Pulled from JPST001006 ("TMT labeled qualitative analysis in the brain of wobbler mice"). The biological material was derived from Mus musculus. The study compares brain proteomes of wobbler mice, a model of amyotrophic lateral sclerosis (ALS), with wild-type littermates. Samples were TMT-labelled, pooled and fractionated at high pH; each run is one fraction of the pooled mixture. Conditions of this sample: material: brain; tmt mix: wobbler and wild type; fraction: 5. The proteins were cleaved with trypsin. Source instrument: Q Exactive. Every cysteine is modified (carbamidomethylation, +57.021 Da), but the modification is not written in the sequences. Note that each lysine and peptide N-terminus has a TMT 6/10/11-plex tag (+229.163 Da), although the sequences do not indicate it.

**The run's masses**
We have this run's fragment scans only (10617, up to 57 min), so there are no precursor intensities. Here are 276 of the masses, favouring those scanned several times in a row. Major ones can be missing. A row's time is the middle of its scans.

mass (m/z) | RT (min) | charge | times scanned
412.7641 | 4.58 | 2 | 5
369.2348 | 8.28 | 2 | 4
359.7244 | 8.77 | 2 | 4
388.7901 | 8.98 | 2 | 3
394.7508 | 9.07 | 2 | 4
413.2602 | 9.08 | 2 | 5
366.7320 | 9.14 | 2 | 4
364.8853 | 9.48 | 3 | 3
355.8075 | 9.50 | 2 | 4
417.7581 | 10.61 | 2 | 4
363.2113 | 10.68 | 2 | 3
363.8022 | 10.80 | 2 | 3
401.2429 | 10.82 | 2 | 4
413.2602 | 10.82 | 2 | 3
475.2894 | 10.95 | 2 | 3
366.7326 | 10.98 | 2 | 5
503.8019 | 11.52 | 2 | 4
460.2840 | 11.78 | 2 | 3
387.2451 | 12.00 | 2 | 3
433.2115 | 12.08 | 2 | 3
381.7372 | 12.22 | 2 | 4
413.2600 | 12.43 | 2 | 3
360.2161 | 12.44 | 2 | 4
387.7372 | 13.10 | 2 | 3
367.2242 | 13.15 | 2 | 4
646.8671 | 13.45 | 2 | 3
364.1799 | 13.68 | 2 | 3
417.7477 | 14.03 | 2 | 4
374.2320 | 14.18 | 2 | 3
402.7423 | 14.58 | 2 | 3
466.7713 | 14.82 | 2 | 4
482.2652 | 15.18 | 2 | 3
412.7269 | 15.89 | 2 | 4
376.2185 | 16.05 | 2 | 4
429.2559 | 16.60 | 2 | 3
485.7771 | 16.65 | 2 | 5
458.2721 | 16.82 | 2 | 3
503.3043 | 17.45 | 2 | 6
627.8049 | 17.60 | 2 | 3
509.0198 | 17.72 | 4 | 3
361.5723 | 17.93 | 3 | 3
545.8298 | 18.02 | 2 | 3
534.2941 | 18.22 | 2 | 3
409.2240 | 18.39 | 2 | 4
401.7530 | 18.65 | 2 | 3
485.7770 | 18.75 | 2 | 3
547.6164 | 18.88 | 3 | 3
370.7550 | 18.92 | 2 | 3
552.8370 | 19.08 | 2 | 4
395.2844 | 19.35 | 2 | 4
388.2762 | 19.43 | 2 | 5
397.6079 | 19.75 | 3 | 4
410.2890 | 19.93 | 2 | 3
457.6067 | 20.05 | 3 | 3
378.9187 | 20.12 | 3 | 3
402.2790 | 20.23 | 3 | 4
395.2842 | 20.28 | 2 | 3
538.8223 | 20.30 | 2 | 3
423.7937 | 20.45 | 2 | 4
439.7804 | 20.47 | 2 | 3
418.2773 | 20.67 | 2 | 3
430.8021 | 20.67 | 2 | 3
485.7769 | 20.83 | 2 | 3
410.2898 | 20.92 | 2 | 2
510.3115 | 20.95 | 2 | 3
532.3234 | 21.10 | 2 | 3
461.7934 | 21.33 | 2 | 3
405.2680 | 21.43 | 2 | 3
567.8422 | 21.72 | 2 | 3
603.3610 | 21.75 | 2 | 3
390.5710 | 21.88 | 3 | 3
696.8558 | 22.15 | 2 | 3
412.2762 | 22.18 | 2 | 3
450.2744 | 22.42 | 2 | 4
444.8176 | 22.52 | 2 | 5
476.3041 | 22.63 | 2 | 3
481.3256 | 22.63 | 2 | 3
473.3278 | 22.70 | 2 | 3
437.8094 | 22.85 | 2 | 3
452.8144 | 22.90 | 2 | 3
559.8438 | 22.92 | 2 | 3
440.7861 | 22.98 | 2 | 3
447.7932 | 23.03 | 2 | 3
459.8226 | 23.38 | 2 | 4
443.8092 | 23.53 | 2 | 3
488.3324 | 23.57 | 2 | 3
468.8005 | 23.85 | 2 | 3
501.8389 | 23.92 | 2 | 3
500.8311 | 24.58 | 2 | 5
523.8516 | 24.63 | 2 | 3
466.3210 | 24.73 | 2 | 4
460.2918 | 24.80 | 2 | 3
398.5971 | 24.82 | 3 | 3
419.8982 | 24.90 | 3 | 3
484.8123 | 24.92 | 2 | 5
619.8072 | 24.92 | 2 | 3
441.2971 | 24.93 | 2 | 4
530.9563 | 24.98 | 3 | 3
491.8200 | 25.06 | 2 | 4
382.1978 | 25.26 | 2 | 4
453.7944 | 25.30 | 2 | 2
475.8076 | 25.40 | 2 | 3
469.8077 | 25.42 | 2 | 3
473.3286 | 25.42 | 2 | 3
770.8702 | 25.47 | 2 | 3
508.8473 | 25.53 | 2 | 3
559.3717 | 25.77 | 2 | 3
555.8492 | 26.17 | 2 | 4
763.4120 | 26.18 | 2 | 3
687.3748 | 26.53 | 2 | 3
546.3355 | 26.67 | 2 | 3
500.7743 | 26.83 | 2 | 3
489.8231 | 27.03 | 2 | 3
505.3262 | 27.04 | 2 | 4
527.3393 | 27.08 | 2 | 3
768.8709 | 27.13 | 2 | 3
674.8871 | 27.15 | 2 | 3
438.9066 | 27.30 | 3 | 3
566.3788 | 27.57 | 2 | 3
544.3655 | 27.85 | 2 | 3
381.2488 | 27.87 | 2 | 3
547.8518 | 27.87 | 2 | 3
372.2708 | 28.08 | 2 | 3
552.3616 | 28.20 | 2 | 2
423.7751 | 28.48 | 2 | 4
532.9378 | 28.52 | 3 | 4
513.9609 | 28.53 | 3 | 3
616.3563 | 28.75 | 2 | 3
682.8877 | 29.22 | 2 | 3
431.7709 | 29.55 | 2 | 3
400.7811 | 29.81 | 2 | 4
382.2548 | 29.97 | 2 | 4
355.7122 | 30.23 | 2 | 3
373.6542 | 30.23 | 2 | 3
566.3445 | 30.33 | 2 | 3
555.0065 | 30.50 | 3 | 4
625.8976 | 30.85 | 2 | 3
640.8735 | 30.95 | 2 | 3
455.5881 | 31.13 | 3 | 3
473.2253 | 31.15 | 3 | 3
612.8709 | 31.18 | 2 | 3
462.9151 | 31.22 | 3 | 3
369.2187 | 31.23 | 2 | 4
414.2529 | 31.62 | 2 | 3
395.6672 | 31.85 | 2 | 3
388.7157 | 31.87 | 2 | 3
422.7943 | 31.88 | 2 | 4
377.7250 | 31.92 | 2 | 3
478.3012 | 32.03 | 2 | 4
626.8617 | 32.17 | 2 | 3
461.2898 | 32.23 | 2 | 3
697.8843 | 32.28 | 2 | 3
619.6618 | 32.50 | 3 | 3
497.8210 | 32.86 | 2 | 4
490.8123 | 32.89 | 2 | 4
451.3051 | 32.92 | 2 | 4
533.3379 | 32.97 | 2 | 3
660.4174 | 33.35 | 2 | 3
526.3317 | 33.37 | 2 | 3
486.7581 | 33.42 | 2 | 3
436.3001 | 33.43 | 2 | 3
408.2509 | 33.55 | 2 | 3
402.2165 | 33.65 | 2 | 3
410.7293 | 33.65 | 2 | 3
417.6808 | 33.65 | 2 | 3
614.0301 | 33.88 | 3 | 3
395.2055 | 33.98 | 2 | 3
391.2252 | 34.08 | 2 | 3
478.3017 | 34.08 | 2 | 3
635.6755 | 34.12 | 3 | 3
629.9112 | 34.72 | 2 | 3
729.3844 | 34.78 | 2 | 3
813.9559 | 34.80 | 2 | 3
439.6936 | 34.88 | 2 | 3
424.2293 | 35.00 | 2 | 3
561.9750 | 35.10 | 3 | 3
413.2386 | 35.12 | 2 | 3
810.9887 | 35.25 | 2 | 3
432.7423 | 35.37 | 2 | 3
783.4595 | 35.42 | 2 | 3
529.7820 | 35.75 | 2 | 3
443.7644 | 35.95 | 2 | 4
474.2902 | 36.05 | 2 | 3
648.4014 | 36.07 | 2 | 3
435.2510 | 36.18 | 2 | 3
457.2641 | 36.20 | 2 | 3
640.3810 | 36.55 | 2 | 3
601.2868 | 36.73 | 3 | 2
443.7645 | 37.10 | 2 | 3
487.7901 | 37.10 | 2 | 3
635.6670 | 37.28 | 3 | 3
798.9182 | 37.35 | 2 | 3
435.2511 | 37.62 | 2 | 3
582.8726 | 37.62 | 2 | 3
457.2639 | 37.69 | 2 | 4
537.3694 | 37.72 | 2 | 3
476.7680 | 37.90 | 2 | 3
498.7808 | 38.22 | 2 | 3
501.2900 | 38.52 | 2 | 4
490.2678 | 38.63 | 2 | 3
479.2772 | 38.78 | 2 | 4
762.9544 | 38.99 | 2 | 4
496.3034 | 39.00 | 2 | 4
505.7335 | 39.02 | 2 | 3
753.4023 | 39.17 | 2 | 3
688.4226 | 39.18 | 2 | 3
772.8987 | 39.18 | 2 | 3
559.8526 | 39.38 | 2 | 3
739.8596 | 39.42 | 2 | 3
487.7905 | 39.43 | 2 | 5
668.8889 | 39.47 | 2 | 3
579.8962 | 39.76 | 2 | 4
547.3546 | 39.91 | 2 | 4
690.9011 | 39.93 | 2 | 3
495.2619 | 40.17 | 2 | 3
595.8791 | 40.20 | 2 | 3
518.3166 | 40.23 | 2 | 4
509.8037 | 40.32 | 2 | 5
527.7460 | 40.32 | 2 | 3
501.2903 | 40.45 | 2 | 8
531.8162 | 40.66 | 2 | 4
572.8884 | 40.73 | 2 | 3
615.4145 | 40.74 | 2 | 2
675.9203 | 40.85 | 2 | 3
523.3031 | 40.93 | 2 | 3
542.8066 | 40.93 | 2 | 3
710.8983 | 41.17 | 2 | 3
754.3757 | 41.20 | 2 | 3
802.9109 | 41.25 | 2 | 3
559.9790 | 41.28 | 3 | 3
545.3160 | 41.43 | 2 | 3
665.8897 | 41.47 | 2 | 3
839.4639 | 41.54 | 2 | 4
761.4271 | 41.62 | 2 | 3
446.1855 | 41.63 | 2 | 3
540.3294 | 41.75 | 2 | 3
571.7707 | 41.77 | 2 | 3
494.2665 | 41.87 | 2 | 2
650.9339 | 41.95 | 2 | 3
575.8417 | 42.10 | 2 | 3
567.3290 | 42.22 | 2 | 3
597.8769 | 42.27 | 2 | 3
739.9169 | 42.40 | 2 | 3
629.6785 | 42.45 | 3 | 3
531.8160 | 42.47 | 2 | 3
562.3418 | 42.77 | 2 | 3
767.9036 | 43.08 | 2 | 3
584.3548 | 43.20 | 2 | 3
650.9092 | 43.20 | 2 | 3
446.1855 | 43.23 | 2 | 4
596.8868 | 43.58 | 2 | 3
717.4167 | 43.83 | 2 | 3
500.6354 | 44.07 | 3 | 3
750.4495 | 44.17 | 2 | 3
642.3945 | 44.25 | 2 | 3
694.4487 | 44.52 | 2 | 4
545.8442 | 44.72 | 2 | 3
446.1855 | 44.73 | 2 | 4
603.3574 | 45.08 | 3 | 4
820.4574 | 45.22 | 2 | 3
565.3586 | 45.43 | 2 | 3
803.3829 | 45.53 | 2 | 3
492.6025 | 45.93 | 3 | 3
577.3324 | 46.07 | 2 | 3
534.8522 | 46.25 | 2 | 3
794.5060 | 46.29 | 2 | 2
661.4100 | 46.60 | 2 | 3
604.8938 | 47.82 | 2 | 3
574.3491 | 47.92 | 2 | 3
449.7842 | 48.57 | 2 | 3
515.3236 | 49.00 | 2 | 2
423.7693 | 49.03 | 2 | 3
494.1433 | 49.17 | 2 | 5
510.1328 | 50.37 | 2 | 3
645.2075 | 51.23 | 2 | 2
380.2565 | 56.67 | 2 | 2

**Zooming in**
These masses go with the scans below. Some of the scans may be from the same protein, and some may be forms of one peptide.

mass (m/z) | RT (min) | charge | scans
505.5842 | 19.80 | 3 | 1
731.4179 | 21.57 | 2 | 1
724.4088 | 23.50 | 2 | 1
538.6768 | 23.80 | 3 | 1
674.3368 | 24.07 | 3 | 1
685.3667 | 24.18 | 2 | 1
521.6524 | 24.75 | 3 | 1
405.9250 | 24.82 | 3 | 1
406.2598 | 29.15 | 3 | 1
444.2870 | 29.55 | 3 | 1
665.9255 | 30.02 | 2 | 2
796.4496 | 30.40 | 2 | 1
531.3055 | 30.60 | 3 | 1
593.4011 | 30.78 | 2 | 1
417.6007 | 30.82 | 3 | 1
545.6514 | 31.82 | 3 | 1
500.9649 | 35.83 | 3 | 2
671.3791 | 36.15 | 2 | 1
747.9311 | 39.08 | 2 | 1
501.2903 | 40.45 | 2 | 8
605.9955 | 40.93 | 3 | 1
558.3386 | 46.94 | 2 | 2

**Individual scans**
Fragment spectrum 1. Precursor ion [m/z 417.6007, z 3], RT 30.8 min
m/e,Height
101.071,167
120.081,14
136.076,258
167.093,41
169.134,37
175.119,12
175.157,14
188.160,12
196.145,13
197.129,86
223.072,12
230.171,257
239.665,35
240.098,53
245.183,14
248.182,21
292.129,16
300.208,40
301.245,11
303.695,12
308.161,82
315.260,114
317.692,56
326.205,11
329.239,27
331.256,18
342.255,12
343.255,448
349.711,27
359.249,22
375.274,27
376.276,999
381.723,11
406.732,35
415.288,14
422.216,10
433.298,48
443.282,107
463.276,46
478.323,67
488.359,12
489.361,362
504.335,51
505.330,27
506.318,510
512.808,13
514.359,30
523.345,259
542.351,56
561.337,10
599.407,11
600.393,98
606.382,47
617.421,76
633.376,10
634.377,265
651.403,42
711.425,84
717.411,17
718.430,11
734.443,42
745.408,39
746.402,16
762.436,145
Call: LYGAQIK 95%
Fragment assignments: 376.276 is y1+, 506.318 is b2+, 343.255 is b1+, 489.361 is y2+, 634.377 is b4+, 136.076 is imm. Y, 230.171 is intact tag, 101.071 is imm. Q, 762.436 is b5+, 315.260 is a1+, 600.393 is y3-NH3+, 617.421 is y3+, 478.323 is a2+, 606.382 is a4+, 734.443 is a5+, 745.408 is b5-NH3+, 359.249 is y1-NH3+, 292.129 is int. YGA, 245.183 is y2++, 599.407 is y3-H2O+

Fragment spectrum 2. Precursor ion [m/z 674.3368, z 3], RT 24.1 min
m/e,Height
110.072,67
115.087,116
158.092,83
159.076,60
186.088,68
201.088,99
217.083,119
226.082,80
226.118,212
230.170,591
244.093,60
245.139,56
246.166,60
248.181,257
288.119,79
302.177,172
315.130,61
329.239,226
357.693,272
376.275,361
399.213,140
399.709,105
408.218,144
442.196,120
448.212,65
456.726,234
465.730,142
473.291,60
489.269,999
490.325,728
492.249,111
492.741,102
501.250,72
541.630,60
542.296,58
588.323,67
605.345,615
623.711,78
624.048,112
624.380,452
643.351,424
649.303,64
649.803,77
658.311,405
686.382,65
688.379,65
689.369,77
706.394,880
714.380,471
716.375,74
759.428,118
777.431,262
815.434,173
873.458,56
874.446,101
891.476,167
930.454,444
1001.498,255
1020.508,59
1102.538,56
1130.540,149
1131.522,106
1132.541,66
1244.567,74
Call: VCPQTDAENATDNK 99%
Fragment assignments: 489.269 is b2+, 706.394 is y4+, 605.345 is y3+, 230.170 is intact tag, 714.380 is b4+, 930.454 is b6+, 376.275 is y1+, 777.431 is y5+, 1001.498 is b7+, 329.239 is b1+, 226.118 is int. PQ, 815.434 is b5+, 891.476 is y6+, 1130.540 is b8+, 442.196 is int. PQTD, 217.083 is int. TD, 874.446 is y6-NH3+, 201.088 is int. AE, 158.092 is int. NA-CO, 226.082 is int. EN-H2O, 288.119 is int. TDA, 689.369 is y4-NH3+, 1244.567 is b9+, 186.088 is int. NA, 588.323 is y3-NH3+, 686.382 is a4+, 688.379 is y4-H2O+, 315.130 is int. AEN, 473.291 is y2-NH3+, 244.093 is int. EN, 1020.508 is y7+, 1102.538 is a8+, 873.458 is y6-H2O+

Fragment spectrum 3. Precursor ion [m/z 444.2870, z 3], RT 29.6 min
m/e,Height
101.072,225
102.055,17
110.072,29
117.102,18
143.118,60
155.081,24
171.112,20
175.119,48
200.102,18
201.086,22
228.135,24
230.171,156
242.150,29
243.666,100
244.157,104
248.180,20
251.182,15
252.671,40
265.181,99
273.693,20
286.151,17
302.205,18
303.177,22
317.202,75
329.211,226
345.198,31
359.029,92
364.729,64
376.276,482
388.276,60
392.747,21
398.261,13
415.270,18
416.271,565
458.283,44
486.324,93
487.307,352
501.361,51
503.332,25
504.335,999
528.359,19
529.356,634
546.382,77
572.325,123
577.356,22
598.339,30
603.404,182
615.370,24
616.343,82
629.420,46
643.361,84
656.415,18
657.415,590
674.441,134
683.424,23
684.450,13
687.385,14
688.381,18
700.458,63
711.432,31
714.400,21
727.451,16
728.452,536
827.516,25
Call: SVLQAVQK 50%; alternatively SVIQAVQK 50%
Leucine and isoleucine cannot be told apart here.
Fragment assignments (first sequence): 504.335 is y2+, 529.356 is b3+, 657.415 is b4+, 416.271 is b2+, 728.452 is b5+, 376.276 is y1+, 487.307 is y2-NH3+, 329.211 is y4-NH3++, 101.072 is imm. Q, 603.404 is y3+, 230.171 is intact tag, 674.441 is y4+, 244.157 is y2-NH3++, 486.324 is y2-H2O+, 317.202 is b1+, 700.458 is a5+, 388.276 is a2+, 143.118 is int. AV-CO, 501.361 is a3+, 629.420 is a4+, 252.671 is y2++, 242.150 is int. LQ, 827.516 is b6+, 228.135 is int. VQ, 171.112 is int. AV, 302.205 is y3++, 200.102 is int. QA, 398.261 is b2-H2O+

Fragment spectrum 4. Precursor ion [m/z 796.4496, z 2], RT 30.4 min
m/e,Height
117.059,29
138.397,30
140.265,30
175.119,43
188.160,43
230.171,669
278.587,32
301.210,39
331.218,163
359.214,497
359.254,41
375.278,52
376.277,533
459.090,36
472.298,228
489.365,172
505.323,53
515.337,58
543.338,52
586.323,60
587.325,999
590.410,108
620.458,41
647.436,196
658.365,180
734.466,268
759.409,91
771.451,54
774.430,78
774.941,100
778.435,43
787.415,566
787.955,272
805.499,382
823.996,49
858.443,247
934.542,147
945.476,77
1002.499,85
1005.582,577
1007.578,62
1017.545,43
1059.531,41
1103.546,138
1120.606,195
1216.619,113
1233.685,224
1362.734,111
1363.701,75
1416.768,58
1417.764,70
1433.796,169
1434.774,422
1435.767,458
Call: ELDAEASGTLK 99%
Fragment assignments: 587.325 is b3+, 230.171 is intact tag, 1005.582 is y8+, 787.415 is b5+, 376.277 is y1+, 359.214 is b1+, 805.499 is y6+, 734.466 is y5+, 858.443 is b6+, 472.298 is b2+, 1233.685 is y10+, 647.436 is y4+, 1120.606 is y9+, 658.365 is b4+, 489.365 is y2+, 331.218 is a1+, 934.542 is y7+, 1103.546 is b9+, 1216.619 is b10+, 590.410 is y3+, 759.409 is a5+, 1002.499 is b8+, 945.476 is b7+, 359.254 is y1-NH3+

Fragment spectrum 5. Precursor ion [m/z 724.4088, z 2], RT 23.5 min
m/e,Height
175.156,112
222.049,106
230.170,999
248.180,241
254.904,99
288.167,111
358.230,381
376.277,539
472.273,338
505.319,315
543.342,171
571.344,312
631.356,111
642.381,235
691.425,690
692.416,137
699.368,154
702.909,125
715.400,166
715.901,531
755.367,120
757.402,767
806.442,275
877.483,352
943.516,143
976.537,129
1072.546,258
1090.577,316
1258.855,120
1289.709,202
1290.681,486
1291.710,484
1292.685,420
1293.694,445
Call: QNVADSVEK 99%
Fragment assignments: 230.170 is intact tag, 757.402 is b5+, 691.425 is y4+, 376.277 is y1+, 715.901 is precursor-NH3++, 358.230 is b1+, 877.483 is y6+, 472.273 is b2+, 1090.577 is y8+, 505.319 is y2+, 571.344 is b3+, 806.442 is y5+, 1072.546 is b8+, 642.381 is b4+, 543.342 is a3+, 715.400 is precursor-H2O++, 943.516 is b7+, 976.537 is y7+

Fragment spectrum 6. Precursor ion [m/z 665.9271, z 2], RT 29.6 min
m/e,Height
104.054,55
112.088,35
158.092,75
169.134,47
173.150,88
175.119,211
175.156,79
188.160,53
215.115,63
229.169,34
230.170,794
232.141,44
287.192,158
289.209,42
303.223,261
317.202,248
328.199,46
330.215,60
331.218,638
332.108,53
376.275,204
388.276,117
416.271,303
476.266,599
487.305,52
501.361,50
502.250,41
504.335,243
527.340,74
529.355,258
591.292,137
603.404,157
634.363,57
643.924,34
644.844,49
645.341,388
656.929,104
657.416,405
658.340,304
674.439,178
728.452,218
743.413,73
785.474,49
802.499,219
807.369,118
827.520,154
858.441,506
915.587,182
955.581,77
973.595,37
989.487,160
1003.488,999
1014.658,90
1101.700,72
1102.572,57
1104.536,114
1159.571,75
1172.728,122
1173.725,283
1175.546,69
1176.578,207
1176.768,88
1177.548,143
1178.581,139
Call: SVLQAVQK 50%; alternatively SVIQAVQK 50%
Leucine and isoleucine cannot be told apart here.
Fragment assignments (first sequence): 230.170 is intact tag, 657.416 is b4+, 416.271 is b2+, 529.355 is b3+, 317.202 is b1+, 504.335 is y2+, 802.499 is y5+, 728.452 is b5+, 376.275 is y1+, 915.587 is y6+, 674.439 is y4+, 603.404 is y3+, 827.520 is b6+, 388.276 is a2+, 656.929 is precursor-H2O++, 1014.658 is y7+, 955.581 is b7+, 487.305 is y2-NH3+, 501.361 is a3+, 785.474 is y5-NH3+, 289.209 is a1+

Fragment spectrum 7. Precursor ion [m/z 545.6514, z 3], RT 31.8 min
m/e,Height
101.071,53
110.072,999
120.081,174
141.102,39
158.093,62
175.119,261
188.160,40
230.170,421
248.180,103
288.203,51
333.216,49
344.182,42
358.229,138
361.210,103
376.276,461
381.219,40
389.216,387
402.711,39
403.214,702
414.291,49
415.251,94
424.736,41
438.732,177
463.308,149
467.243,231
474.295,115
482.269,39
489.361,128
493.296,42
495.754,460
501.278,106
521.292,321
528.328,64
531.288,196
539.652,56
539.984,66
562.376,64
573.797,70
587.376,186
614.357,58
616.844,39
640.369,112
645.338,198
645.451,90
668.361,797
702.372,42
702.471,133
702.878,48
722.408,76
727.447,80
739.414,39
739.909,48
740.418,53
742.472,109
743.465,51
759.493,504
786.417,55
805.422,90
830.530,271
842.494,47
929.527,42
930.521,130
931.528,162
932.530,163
Call: QYFHAGGVGLK 99%
Fragment assignments: 110.072 is imm. H, 668.361 is b3+, 403.214 is b4++, 759.493 is y6+, 376.276 is y1+, 495.754 is b7++, 230.170 is intact tag, 521.292 is b2+, 830.530 is y7+, 467.243 is b6++, 438.732 is b5++, 120.081 is imm. F, 358.229 is b1+, 702.471 is y5+, 489.361 is y2+, 640.369 is a3+, 742.472 is y6-NH3+, 805.422 is b4+, 645.451 is y4+, 573.797 is b9++, 539.984 is precursor-H2O+++ isotope, 539.652 is precursor-H2O+++, 101.071 is imm. Q, 493.296 is a2+

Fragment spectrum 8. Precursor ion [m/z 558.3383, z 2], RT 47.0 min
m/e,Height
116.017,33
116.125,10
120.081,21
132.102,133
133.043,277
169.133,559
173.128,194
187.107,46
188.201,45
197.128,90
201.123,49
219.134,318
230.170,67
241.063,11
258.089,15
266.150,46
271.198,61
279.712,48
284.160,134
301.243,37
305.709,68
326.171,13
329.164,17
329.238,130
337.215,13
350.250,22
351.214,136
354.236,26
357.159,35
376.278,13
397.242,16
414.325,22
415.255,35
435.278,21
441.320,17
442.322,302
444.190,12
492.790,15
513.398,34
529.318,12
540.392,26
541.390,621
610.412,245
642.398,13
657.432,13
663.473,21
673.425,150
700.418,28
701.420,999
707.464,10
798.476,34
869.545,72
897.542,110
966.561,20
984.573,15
Call: VLVCPVSI 99%
Fragment assignments: 701.420 is b4+, 541.390 is b3+, 169.133 is int. PV-CO, 219.134 is y2+, 442.322 is b2+, 133.043 is imm. C(cam), 673.425 is a4+, 284.160 is int. PVS, 132.102 is y1+, 329.238 is b1+, 897.542 is b6+, 197.128 is int. PV, 869.545 is a6+, 230.170 is intact tag, 201.123 is y2-H2O+, 187.107 is int. VS, 266.150 is int. PVS-H2O, 301.243 is a1+, 415.255 is y4+, 357.159 is int. VCP, 513.398 is a3+, 798.476 is b5+, 414.325 is a2+, 966.561 is b7-H2O+, 397.242 is y4-H2O+, 258.089 is int. CP, 984.573 is b7+, 444.190 is int. CPVS

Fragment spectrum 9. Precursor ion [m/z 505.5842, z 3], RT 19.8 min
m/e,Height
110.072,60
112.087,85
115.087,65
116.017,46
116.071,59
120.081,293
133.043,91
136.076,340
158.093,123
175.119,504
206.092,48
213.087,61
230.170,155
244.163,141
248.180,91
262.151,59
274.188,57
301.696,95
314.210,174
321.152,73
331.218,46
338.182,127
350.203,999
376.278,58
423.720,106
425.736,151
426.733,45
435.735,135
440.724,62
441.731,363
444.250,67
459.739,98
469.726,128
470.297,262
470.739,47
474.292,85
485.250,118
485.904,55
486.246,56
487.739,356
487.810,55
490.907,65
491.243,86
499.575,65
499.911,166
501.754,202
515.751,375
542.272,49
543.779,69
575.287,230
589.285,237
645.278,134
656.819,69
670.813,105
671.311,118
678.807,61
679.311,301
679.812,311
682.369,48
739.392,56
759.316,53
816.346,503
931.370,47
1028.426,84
Call: TRPDGNCFYR 99%
Fragment assignments: 350.203 is b4++, 175.119 is y1+, 816.346 is y6+, 515.751 is b7++, 136.076 is imm. Y, 120.081 is imm. F, 470.297 is b2-NH3+, 589.285 is b8++, 499.911 is precursor-NH3+++, 230.170 is intact tag, 244.163 is b2++, 435.735 is b6++, 645.278 is y4+, 338.182 is y2+, 158.093 is y1-NH3+, 485.250 is y3+, 671.311 is b9++ isotope, 670.813 is b9++, 133.043 is imm. C(cam), 112.087 is imm. R-NH3, 1028.426 is y8+, 321.152 is y2-NH3+, 499.575 is precursor-H2O+++, 213.087 is int. PD, 739.392 is b5-NH3+, 682.369 is b4-NH3+, 931.370 is y7+, 331.218 is b1+, 426.733 is b6-H2O++

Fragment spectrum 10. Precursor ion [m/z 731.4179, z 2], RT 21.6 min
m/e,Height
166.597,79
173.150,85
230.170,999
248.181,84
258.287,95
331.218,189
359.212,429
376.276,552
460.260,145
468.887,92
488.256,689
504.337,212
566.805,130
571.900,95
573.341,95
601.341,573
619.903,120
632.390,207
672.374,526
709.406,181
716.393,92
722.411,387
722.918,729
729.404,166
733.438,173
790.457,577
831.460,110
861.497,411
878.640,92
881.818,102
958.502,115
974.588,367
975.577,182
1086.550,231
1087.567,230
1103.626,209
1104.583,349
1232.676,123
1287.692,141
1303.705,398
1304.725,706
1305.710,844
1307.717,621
Call: EELAGTQQK 99%
Fragment assignments: 230.170 is intact tag, 722.918 is precursor-NH3++, 488.256 is b2+, 790.457 is y5+, 601.341 is b3+, 376.276 is y1+, 672.374 is b4+, 359.212 is b1+, 861.497 is y6+, 722.411 is precursor-H2O++, 974.588 is y7+, 1086.550 is b8+, 504.337 is y2+, 1103.626 is y8+, 632.390 is y3+, 331.218 is a1+, 733.438 is y4+, 729.404 is b5+, 460.260 is a2+, 958.502 is b7+, 573.341 is a3+

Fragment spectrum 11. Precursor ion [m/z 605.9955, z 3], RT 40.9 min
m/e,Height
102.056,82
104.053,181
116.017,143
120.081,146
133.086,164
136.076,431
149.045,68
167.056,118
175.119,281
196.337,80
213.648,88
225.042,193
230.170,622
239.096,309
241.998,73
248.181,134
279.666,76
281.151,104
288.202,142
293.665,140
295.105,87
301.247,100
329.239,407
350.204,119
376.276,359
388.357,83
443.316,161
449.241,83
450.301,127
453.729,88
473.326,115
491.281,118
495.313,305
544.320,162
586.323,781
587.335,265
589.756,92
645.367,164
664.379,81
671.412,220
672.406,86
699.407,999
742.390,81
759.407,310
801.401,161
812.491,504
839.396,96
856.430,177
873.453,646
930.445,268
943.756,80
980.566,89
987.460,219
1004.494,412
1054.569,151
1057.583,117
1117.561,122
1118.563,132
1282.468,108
Call: VPCILMNNTQQLR 99%
Fragment assignments: 699.407 is b4+, 586.323 is b3+, 873.453 is y7+, 230.170 is intact tag, 812.491 is b5+, 1004.494 is y8+, 329.239 is b1+, 759.407 is y6+, 175.119 is y1+, 671.412 is a4+, 987.460 is y8-NH3+, 104.053 is imm. M, 856.430 is y7-NH3+, 645.367 is y5+, 544.320 is y4+, 288.202 is y2+, 1057.583 is b7+, 301.247 is a1+, 742.390 is y6-NH3+

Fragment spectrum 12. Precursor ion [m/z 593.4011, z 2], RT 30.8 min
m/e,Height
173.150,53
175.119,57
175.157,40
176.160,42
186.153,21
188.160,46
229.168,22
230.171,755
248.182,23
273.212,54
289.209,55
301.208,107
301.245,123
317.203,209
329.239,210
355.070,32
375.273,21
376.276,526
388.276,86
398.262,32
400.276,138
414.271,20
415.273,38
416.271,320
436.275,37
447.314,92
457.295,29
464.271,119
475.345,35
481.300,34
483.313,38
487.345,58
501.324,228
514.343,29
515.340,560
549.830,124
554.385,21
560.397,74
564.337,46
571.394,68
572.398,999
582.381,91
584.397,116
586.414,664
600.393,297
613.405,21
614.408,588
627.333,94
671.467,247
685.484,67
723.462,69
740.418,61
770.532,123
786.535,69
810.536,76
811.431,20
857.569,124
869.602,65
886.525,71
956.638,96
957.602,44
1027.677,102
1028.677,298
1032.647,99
Call: SVVVPVK 95%
Fragment assignments: 572.398 is y3+, 230.171 is intact tag, 586.414 is a4+, 614.408 is b4+, 515.340 is b3+, 376.276 is y1+, 416.271 is b2+, 671.467 is y4+, 317.203 is b1+, 770.532 is y5+, 584.397 is precursor-H2O++, 388.276 is a2+, 810.536 is b6+, 869.602 is y6+, 487.345 is a3+, 289.209 is a1+, 475.345 is y2+, 398.262 is b2-H2O+, 554.385 is y3-H2O+

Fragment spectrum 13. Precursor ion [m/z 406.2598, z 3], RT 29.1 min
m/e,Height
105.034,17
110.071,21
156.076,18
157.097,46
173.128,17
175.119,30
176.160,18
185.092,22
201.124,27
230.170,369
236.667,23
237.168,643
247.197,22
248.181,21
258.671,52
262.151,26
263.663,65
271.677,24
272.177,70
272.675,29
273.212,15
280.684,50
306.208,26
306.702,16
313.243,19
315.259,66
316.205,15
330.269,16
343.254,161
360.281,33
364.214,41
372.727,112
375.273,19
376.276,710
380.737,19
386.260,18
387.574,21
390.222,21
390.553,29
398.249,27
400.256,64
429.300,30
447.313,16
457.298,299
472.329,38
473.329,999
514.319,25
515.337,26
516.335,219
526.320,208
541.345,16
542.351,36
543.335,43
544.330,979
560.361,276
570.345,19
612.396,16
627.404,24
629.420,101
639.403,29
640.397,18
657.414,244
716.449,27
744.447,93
Call: INSLSPK 99%
Fragment assignments: 473.329 is y2+, 544.330 is b3+, 376.276 is y1+, 237.168 is y2++, 230.170 is intact tag, 457.298 is b2+, 560.361 is y3+, 657.414 is b4+, 516.335 is a3+, 526.320 is b3-H2O+, 343.254 is b1+, 629.420 is a4+, 744.447 is b5+, 315.259 is a1+, 400.256 is precursor-H2O+++, 280.684 is y3++, 157.097 is int. SP-CO, 543.335 is y3-NH3+, 542.351 is y3-H2O+, 429.300 is a2+, 639.403 is b4-H2O+, 716.449 is a5+, 201.124 is int. SL, 271.677 is y3-H2O++, 185.092 is int. SP, 173.128 is int. SL-CO

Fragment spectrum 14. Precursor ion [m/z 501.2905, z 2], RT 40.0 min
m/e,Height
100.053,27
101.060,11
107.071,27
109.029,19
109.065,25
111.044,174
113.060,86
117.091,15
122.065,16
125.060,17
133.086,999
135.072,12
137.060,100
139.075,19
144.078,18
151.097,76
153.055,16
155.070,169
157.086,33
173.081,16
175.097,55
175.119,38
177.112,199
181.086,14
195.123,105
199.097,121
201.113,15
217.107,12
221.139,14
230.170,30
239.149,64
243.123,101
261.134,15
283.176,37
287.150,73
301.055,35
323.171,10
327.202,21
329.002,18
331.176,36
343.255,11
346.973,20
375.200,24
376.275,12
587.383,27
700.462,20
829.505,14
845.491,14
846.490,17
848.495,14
Call: unknown

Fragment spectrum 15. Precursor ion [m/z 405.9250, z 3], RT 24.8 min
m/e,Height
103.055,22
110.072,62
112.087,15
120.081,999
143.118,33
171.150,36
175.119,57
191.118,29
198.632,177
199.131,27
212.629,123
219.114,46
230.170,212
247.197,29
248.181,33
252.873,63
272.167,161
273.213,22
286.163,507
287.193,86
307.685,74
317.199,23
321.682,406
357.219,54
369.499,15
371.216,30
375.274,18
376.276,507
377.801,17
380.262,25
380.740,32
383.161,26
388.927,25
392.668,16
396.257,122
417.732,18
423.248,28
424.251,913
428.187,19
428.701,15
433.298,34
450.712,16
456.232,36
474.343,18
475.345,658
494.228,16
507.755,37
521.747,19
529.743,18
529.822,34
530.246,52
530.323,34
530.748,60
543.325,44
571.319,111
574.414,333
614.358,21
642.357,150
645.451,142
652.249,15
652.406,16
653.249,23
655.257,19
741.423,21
Call: GHFAVVK 99%
Fragment assignments: 120.081 is imm. F, 424.251 is b2+, 475.345 is y2+, 376.276 is y1+, 286.163 is b3++, 321.682 is b4++, 574.414 is y3+, 230.170 is intact tag, 642.357 is b4+, 645.451 is y4+, 212.629 is b2++, 396.257 is a2+, 571.319 is b3+, 287.193 is b1+, 110.072 is imm. H, 219.114 is int. FA, 543.325 is a3+, 371.216 is b5++, 191.118 is int. FA-CO, 741.423 is b5+, 614.358 is a4+

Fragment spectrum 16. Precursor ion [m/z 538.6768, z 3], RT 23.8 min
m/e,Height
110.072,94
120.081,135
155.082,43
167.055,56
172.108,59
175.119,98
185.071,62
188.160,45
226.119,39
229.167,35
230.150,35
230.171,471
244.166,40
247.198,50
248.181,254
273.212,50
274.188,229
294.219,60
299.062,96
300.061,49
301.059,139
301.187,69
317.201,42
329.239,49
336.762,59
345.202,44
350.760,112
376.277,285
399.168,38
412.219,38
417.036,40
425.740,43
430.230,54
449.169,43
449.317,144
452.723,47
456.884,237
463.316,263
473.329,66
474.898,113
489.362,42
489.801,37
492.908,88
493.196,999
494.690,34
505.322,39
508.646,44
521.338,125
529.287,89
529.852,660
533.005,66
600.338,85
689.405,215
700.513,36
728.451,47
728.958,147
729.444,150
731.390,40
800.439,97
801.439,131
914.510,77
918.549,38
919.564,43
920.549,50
Call: KLPQPESK 95%
Fragment assignments: 230.171 is intact tag, 376.277 is y1+, 689.405 is y4+, 350.760 is b2++, 800.439 is y5-NH3+, 914.510 is y6+, 533.005 is precursor-NH3+++, 294.219 is b1++, 345.202 is y4++, 700.513 is b2+

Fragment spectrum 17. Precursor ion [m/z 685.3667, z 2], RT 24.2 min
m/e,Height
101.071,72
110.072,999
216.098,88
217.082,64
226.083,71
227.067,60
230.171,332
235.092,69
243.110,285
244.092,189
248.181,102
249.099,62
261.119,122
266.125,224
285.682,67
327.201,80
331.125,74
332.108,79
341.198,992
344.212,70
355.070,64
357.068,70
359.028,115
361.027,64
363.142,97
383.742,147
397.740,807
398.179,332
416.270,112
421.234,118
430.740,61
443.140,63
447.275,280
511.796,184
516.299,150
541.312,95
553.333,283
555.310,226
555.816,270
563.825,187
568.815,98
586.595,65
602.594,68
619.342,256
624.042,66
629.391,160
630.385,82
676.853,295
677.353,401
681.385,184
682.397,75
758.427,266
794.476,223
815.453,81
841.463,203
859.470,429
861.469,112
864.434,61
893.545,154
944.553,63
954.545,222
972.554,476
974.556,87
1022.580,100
Call: NTALETLHQN 99%
Fragment assignments: 110.072 is imm. H, 972.554 is b7+, 859.470 is b6+, 677.353 is precursor-NH3++ isotope, 398.179 is y3+, 230.171 is intact tag, 676.853 is precursor-NH3++, 243.110 is y2-H2O+, 555.816 is b8++ isotope, 758.427 is b5+, 619.342 is b9++, 555.310 is b8++, 954.545 is b7-H2O+, 841.463 is b6-H2O+, 244.092 is y2-NH3+, 629.391 is b4+, 516.299 is b3+, 261.119 is y2+, 101.071 is imm. Q, 344.212 is b1+

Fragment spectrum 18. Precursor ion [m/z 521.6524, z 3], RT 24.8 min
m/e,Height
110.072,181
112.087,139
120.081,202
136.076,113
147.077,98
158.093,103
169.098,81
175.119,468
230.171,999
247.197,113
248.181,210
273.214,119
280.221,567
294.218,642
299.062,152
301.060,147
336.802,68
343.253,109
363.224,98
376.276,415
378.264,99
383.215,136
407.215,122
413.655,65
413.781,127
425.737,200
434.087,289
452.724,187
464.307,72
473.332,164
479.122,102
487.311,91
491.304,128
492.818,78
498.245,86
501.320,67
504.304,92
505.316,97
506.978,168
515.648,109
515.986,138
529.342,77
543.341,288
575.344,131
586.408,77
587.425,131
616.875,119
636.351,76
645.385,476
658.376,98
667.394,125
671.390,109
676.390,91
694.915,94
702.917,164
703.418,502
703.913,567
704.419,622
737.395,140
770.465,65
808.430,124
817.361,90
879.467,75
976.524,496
Call: KPAATGTFGVR 99%
Fragment assignments: 230.171 is intact tag, 294.218 is b1++, 976.524 is y10+, 645.385 is b9++, 175.119 is y1+, 543.341 is b7++, 120.081 is imm. F, 737.395 is y7+, 112.087 is imm. R-NH3, 515.986 is precursor-H2O+++ isotope, 587.425 is b1+, 413.781 is b4++, 808.430 is y8+, 616.875 is b8++, 515.648 is precursor-H2O+++, 158.093 is y1-NH3+, 378.264 is b3++, 694.915 is b10++, 492.818 is b6++, 636.351 is y6+, 879.467 is y9+, 464.307 is b5++

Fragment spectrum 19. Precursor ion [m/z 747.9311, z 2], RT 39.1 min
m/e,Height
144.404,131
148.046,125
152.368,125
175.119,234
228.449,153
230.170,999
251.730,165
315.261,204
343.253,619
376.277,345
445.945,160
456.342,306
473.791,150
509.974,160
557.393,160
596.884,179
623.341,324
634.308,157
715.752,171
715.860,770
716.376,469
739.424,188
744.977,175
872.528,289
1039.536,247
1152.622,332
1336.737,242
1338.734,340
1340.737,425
Call: LLTSLDCSK 98%
Fragment assignments: 230.170 is intact tag, 343.253 is b1+, 376.277 is y1+, 1152.622 is y8+, 623.341 is y3+, 456.342 is b2+, 872.528 is b6+, 1039.536 is y7+, 315.261 is a1+, 739.424 is precursor-NH3++, 557.393 is b3+

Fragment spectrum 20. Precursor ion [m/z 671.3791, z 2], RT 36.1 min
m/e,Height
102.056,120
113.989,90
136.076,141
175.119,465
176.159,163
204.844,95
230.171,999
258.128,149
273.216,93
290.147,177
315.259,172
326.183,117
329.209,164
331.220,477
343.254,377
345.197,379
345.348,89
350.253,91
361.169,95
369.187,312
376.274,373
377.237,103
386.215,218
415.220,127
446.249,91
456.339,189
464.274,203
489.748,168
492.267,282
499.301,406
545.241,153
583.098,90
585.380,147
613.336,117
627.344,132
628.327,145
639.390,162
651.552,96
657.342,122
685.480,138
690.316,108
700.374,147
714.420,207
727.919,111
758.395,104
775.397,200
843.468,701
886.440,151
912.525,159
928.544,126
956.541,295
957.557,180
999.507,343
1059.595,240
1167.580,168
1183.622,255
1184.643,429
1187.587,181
Call: LLEEEIPGGR 99%
Fragment assignments: 230.171 is intact tag, 843.468 is b5+, 175.119 is y1+, 499.301 is y5+, 343.254 is b1+, 999.507 is y9+, 369.187 is y4-NH3+, 956.541 is b6+, 386.215 is y4+, 714.420 is b4+, 456.339 is b2+, 315.259 is a1+, 886.440 is y8+, 585.380 is b3+, 102.056 is imm. E

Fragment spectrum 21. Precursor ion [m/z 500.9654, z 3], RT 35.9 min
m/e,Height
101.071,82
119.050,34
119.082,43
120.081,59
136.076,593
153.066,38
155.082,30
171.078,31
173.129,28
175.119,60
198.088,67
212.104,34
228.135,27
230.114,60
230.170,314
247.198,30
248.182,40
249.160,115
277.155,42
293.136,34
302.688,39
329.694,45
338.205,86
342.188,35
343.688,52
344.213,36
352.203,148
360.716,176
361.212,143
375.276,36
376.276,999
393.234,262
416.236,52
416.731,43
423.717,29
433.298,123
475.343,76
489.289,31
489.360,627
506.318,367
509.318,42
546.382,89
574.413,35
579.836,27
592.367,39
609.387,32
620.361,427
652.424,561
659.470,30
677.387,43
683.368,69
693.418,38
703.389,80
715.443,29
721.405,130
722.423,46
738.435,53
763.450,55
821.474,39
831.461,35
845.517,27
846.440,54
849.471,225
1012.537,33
Call: YLNTQYIK 99%
Fragment assignments: 376.276 is y1+, 489.360 is y2+, 136.076 is imm. Y, 652.424 is y3+, 620.361 is b3+, 506.318 is b2+, 230.170 is intact tag, 393.234 is b1+, 849.471 is b5+, 721.405 is b4+, 249.160 is int. YI-CO, 101.071 is imm. Q, 230.114 is int. TQ, 763.450 is y4-NH3+, 277.155 is int. YI, 592.367 is a3+, 821.474 is a5+, 693.418 is a4+, 831.461 is b5-H2O+, 212.104 is int. TQ-H2O, 1012.537 is b6+, 489.289 is y6-H2O++, 228.135 is int. LN

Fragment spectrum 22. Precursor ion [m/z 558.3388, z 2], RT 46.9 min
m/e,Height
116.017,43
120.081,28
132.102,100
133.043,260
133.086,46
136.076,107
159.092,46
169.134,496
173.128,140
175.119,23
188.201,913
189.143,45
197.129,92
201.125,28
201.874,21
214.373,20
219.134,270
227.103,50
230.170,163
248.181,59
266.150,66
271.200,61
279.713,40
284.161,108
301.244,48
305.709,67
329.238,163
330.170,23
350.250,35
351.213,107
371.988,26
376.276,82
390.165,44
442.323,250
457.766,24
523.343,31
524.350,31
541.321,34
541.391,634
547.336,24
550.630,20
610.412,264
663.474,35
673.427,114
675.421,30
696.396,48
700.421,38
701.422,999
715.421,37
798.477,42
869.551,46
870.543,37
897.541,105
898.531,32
Same precursor as scan 8 and at about the same time. Recurring here: scan 8's b1+, b2+, b3+, b4+, b5+, b6+, y1+ and y2+.
Call: VLVCPVSI 99%
Fragment assignments: 701.422 is b4+, 541.391 is b3+, 219.134 is y2+, 133.043 is imm. C(cam), 442.323 is b2+, 230.170 is intact tag, 329.238 is b1+, 673.427 is a4+, 284.161 is int. PVS, 897.541 is b6+, 132.102 is y1+, 266.150 is int. PVS-H2O, 301.244 is a1+, 869.551 is a6+, 798.477 is b5+, 201.125 is y2-H2O+

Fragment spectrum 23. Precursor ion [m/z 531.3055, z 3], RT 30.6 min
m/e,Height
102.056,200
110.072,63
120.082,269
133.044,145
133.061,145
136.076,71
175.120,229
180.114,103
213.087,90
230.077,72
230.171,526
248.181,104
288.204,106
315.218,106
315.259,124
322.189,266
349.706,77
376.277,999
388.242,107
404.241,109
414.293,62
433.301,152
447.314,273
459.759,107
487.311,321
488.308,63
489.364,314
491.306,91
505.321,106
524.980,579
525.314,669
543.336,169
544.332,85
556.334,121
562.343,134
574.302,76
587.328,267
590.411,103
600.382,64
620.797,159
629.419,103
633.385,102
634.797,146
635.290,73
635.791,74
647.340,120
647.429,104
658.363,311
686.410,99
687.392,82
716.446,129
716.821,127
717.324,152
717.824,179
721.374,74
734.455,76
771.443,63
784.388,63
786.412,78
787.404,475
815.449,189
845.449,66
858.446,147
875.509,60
The same neutral mass as scan 4, in a different charge state and at about the same time. The peaks in common include scan 4's b4+, b5+, b6+, y1+, y2+, y3+, y4+ and y5+.
Call: ELDAEASGTLK 99%
Fragment assignments: 376.277 is y1+, 230.171 is intact tag, 787.404 is b5+, 489.364 is y2+, 658.363 is b4+, 587.328 is b3+, 102.056 is imm. E, 858.446 is b6+, 716.446 is y5-H2O+, 315.218 is y4-H2O++, 647.429 is y4+, 629.419 is y4-H2O+, 590.411 is y3+, 734.455 is y5+

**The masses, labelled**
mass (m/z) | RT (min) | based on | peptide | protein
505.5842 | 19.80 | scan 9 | TRPDGNCFYR | Otub1
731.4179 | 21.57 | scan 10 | EELAGTQQK | Klc2
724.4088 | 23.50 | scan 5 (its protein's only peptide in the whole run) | QNVADSVEK | Prex1 (rests on one peptide)
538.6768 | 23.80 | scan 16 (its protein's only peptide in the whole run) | KLPQPESK | Mcam (rests on one peptide)
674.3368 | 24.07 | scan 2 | VCPQTDAENATDNK | Kif21a
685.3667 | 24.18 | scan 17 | NTALETLHQN | Arpc1a
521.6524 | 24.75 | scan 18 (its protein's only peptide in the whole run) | KPAATGTFGVR | Arhgap21 (rests on one peptide)
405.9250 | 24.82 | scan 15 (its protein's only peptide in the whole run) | GHFAVVK | Snrk (rests on one peptide)
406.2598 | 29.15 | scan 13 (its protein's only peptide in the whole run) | INSLSPK | Lgi1 (rests on one peptide)
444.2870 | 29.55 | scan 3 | SVLQAVQK (I or L uncertain) | Rtn1 (or a close relative)
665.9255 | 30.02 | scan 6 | SVLQAVQK (I or L uncertain) | Rtn1 (or a close relative)
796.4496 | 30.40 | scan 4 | ELDAEASGTLK | Unc13a
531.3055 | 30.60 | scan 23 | ELDAEASGTLK | Unc13a
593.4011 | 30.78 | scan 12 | SVVVPVK | Nbea
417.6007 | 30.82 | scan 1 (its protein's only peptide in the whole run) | LYGAQIK | Cibar2 (rests on one peptide)
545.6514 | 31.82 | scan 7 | QYFHAGGVGLK | Unc13a
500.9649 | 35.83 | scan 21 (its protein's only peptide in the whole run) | YLNTQYIK | Cul2 (rests on one peptide)
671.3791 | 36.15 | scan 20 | LLEEEIPGGR | Abi2
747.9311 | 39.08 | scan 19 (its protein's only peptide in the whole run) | LLTSLDCSK | Kctd4 (rests on one peptide)
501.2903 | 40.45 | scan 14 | probably an ethoxylated polymer, one of a series 44.026 Da apart in neutral mass | -
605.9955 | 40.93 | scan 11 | VPCILMNNTQQLR | Unc13a
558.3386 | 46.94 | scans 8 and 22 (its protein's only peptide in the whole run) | VLVCPVSI | Slc24a2 (rests on one peptide)

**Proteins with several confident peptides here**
- Scans 4, 7, 11 and 23: 3 peptides of Protein unc-13 homolog A (Unc13a, Q4KUS2). These scans cover residues 1260-1272, 1286-1296 and 1480-1490 of its 1712 residues.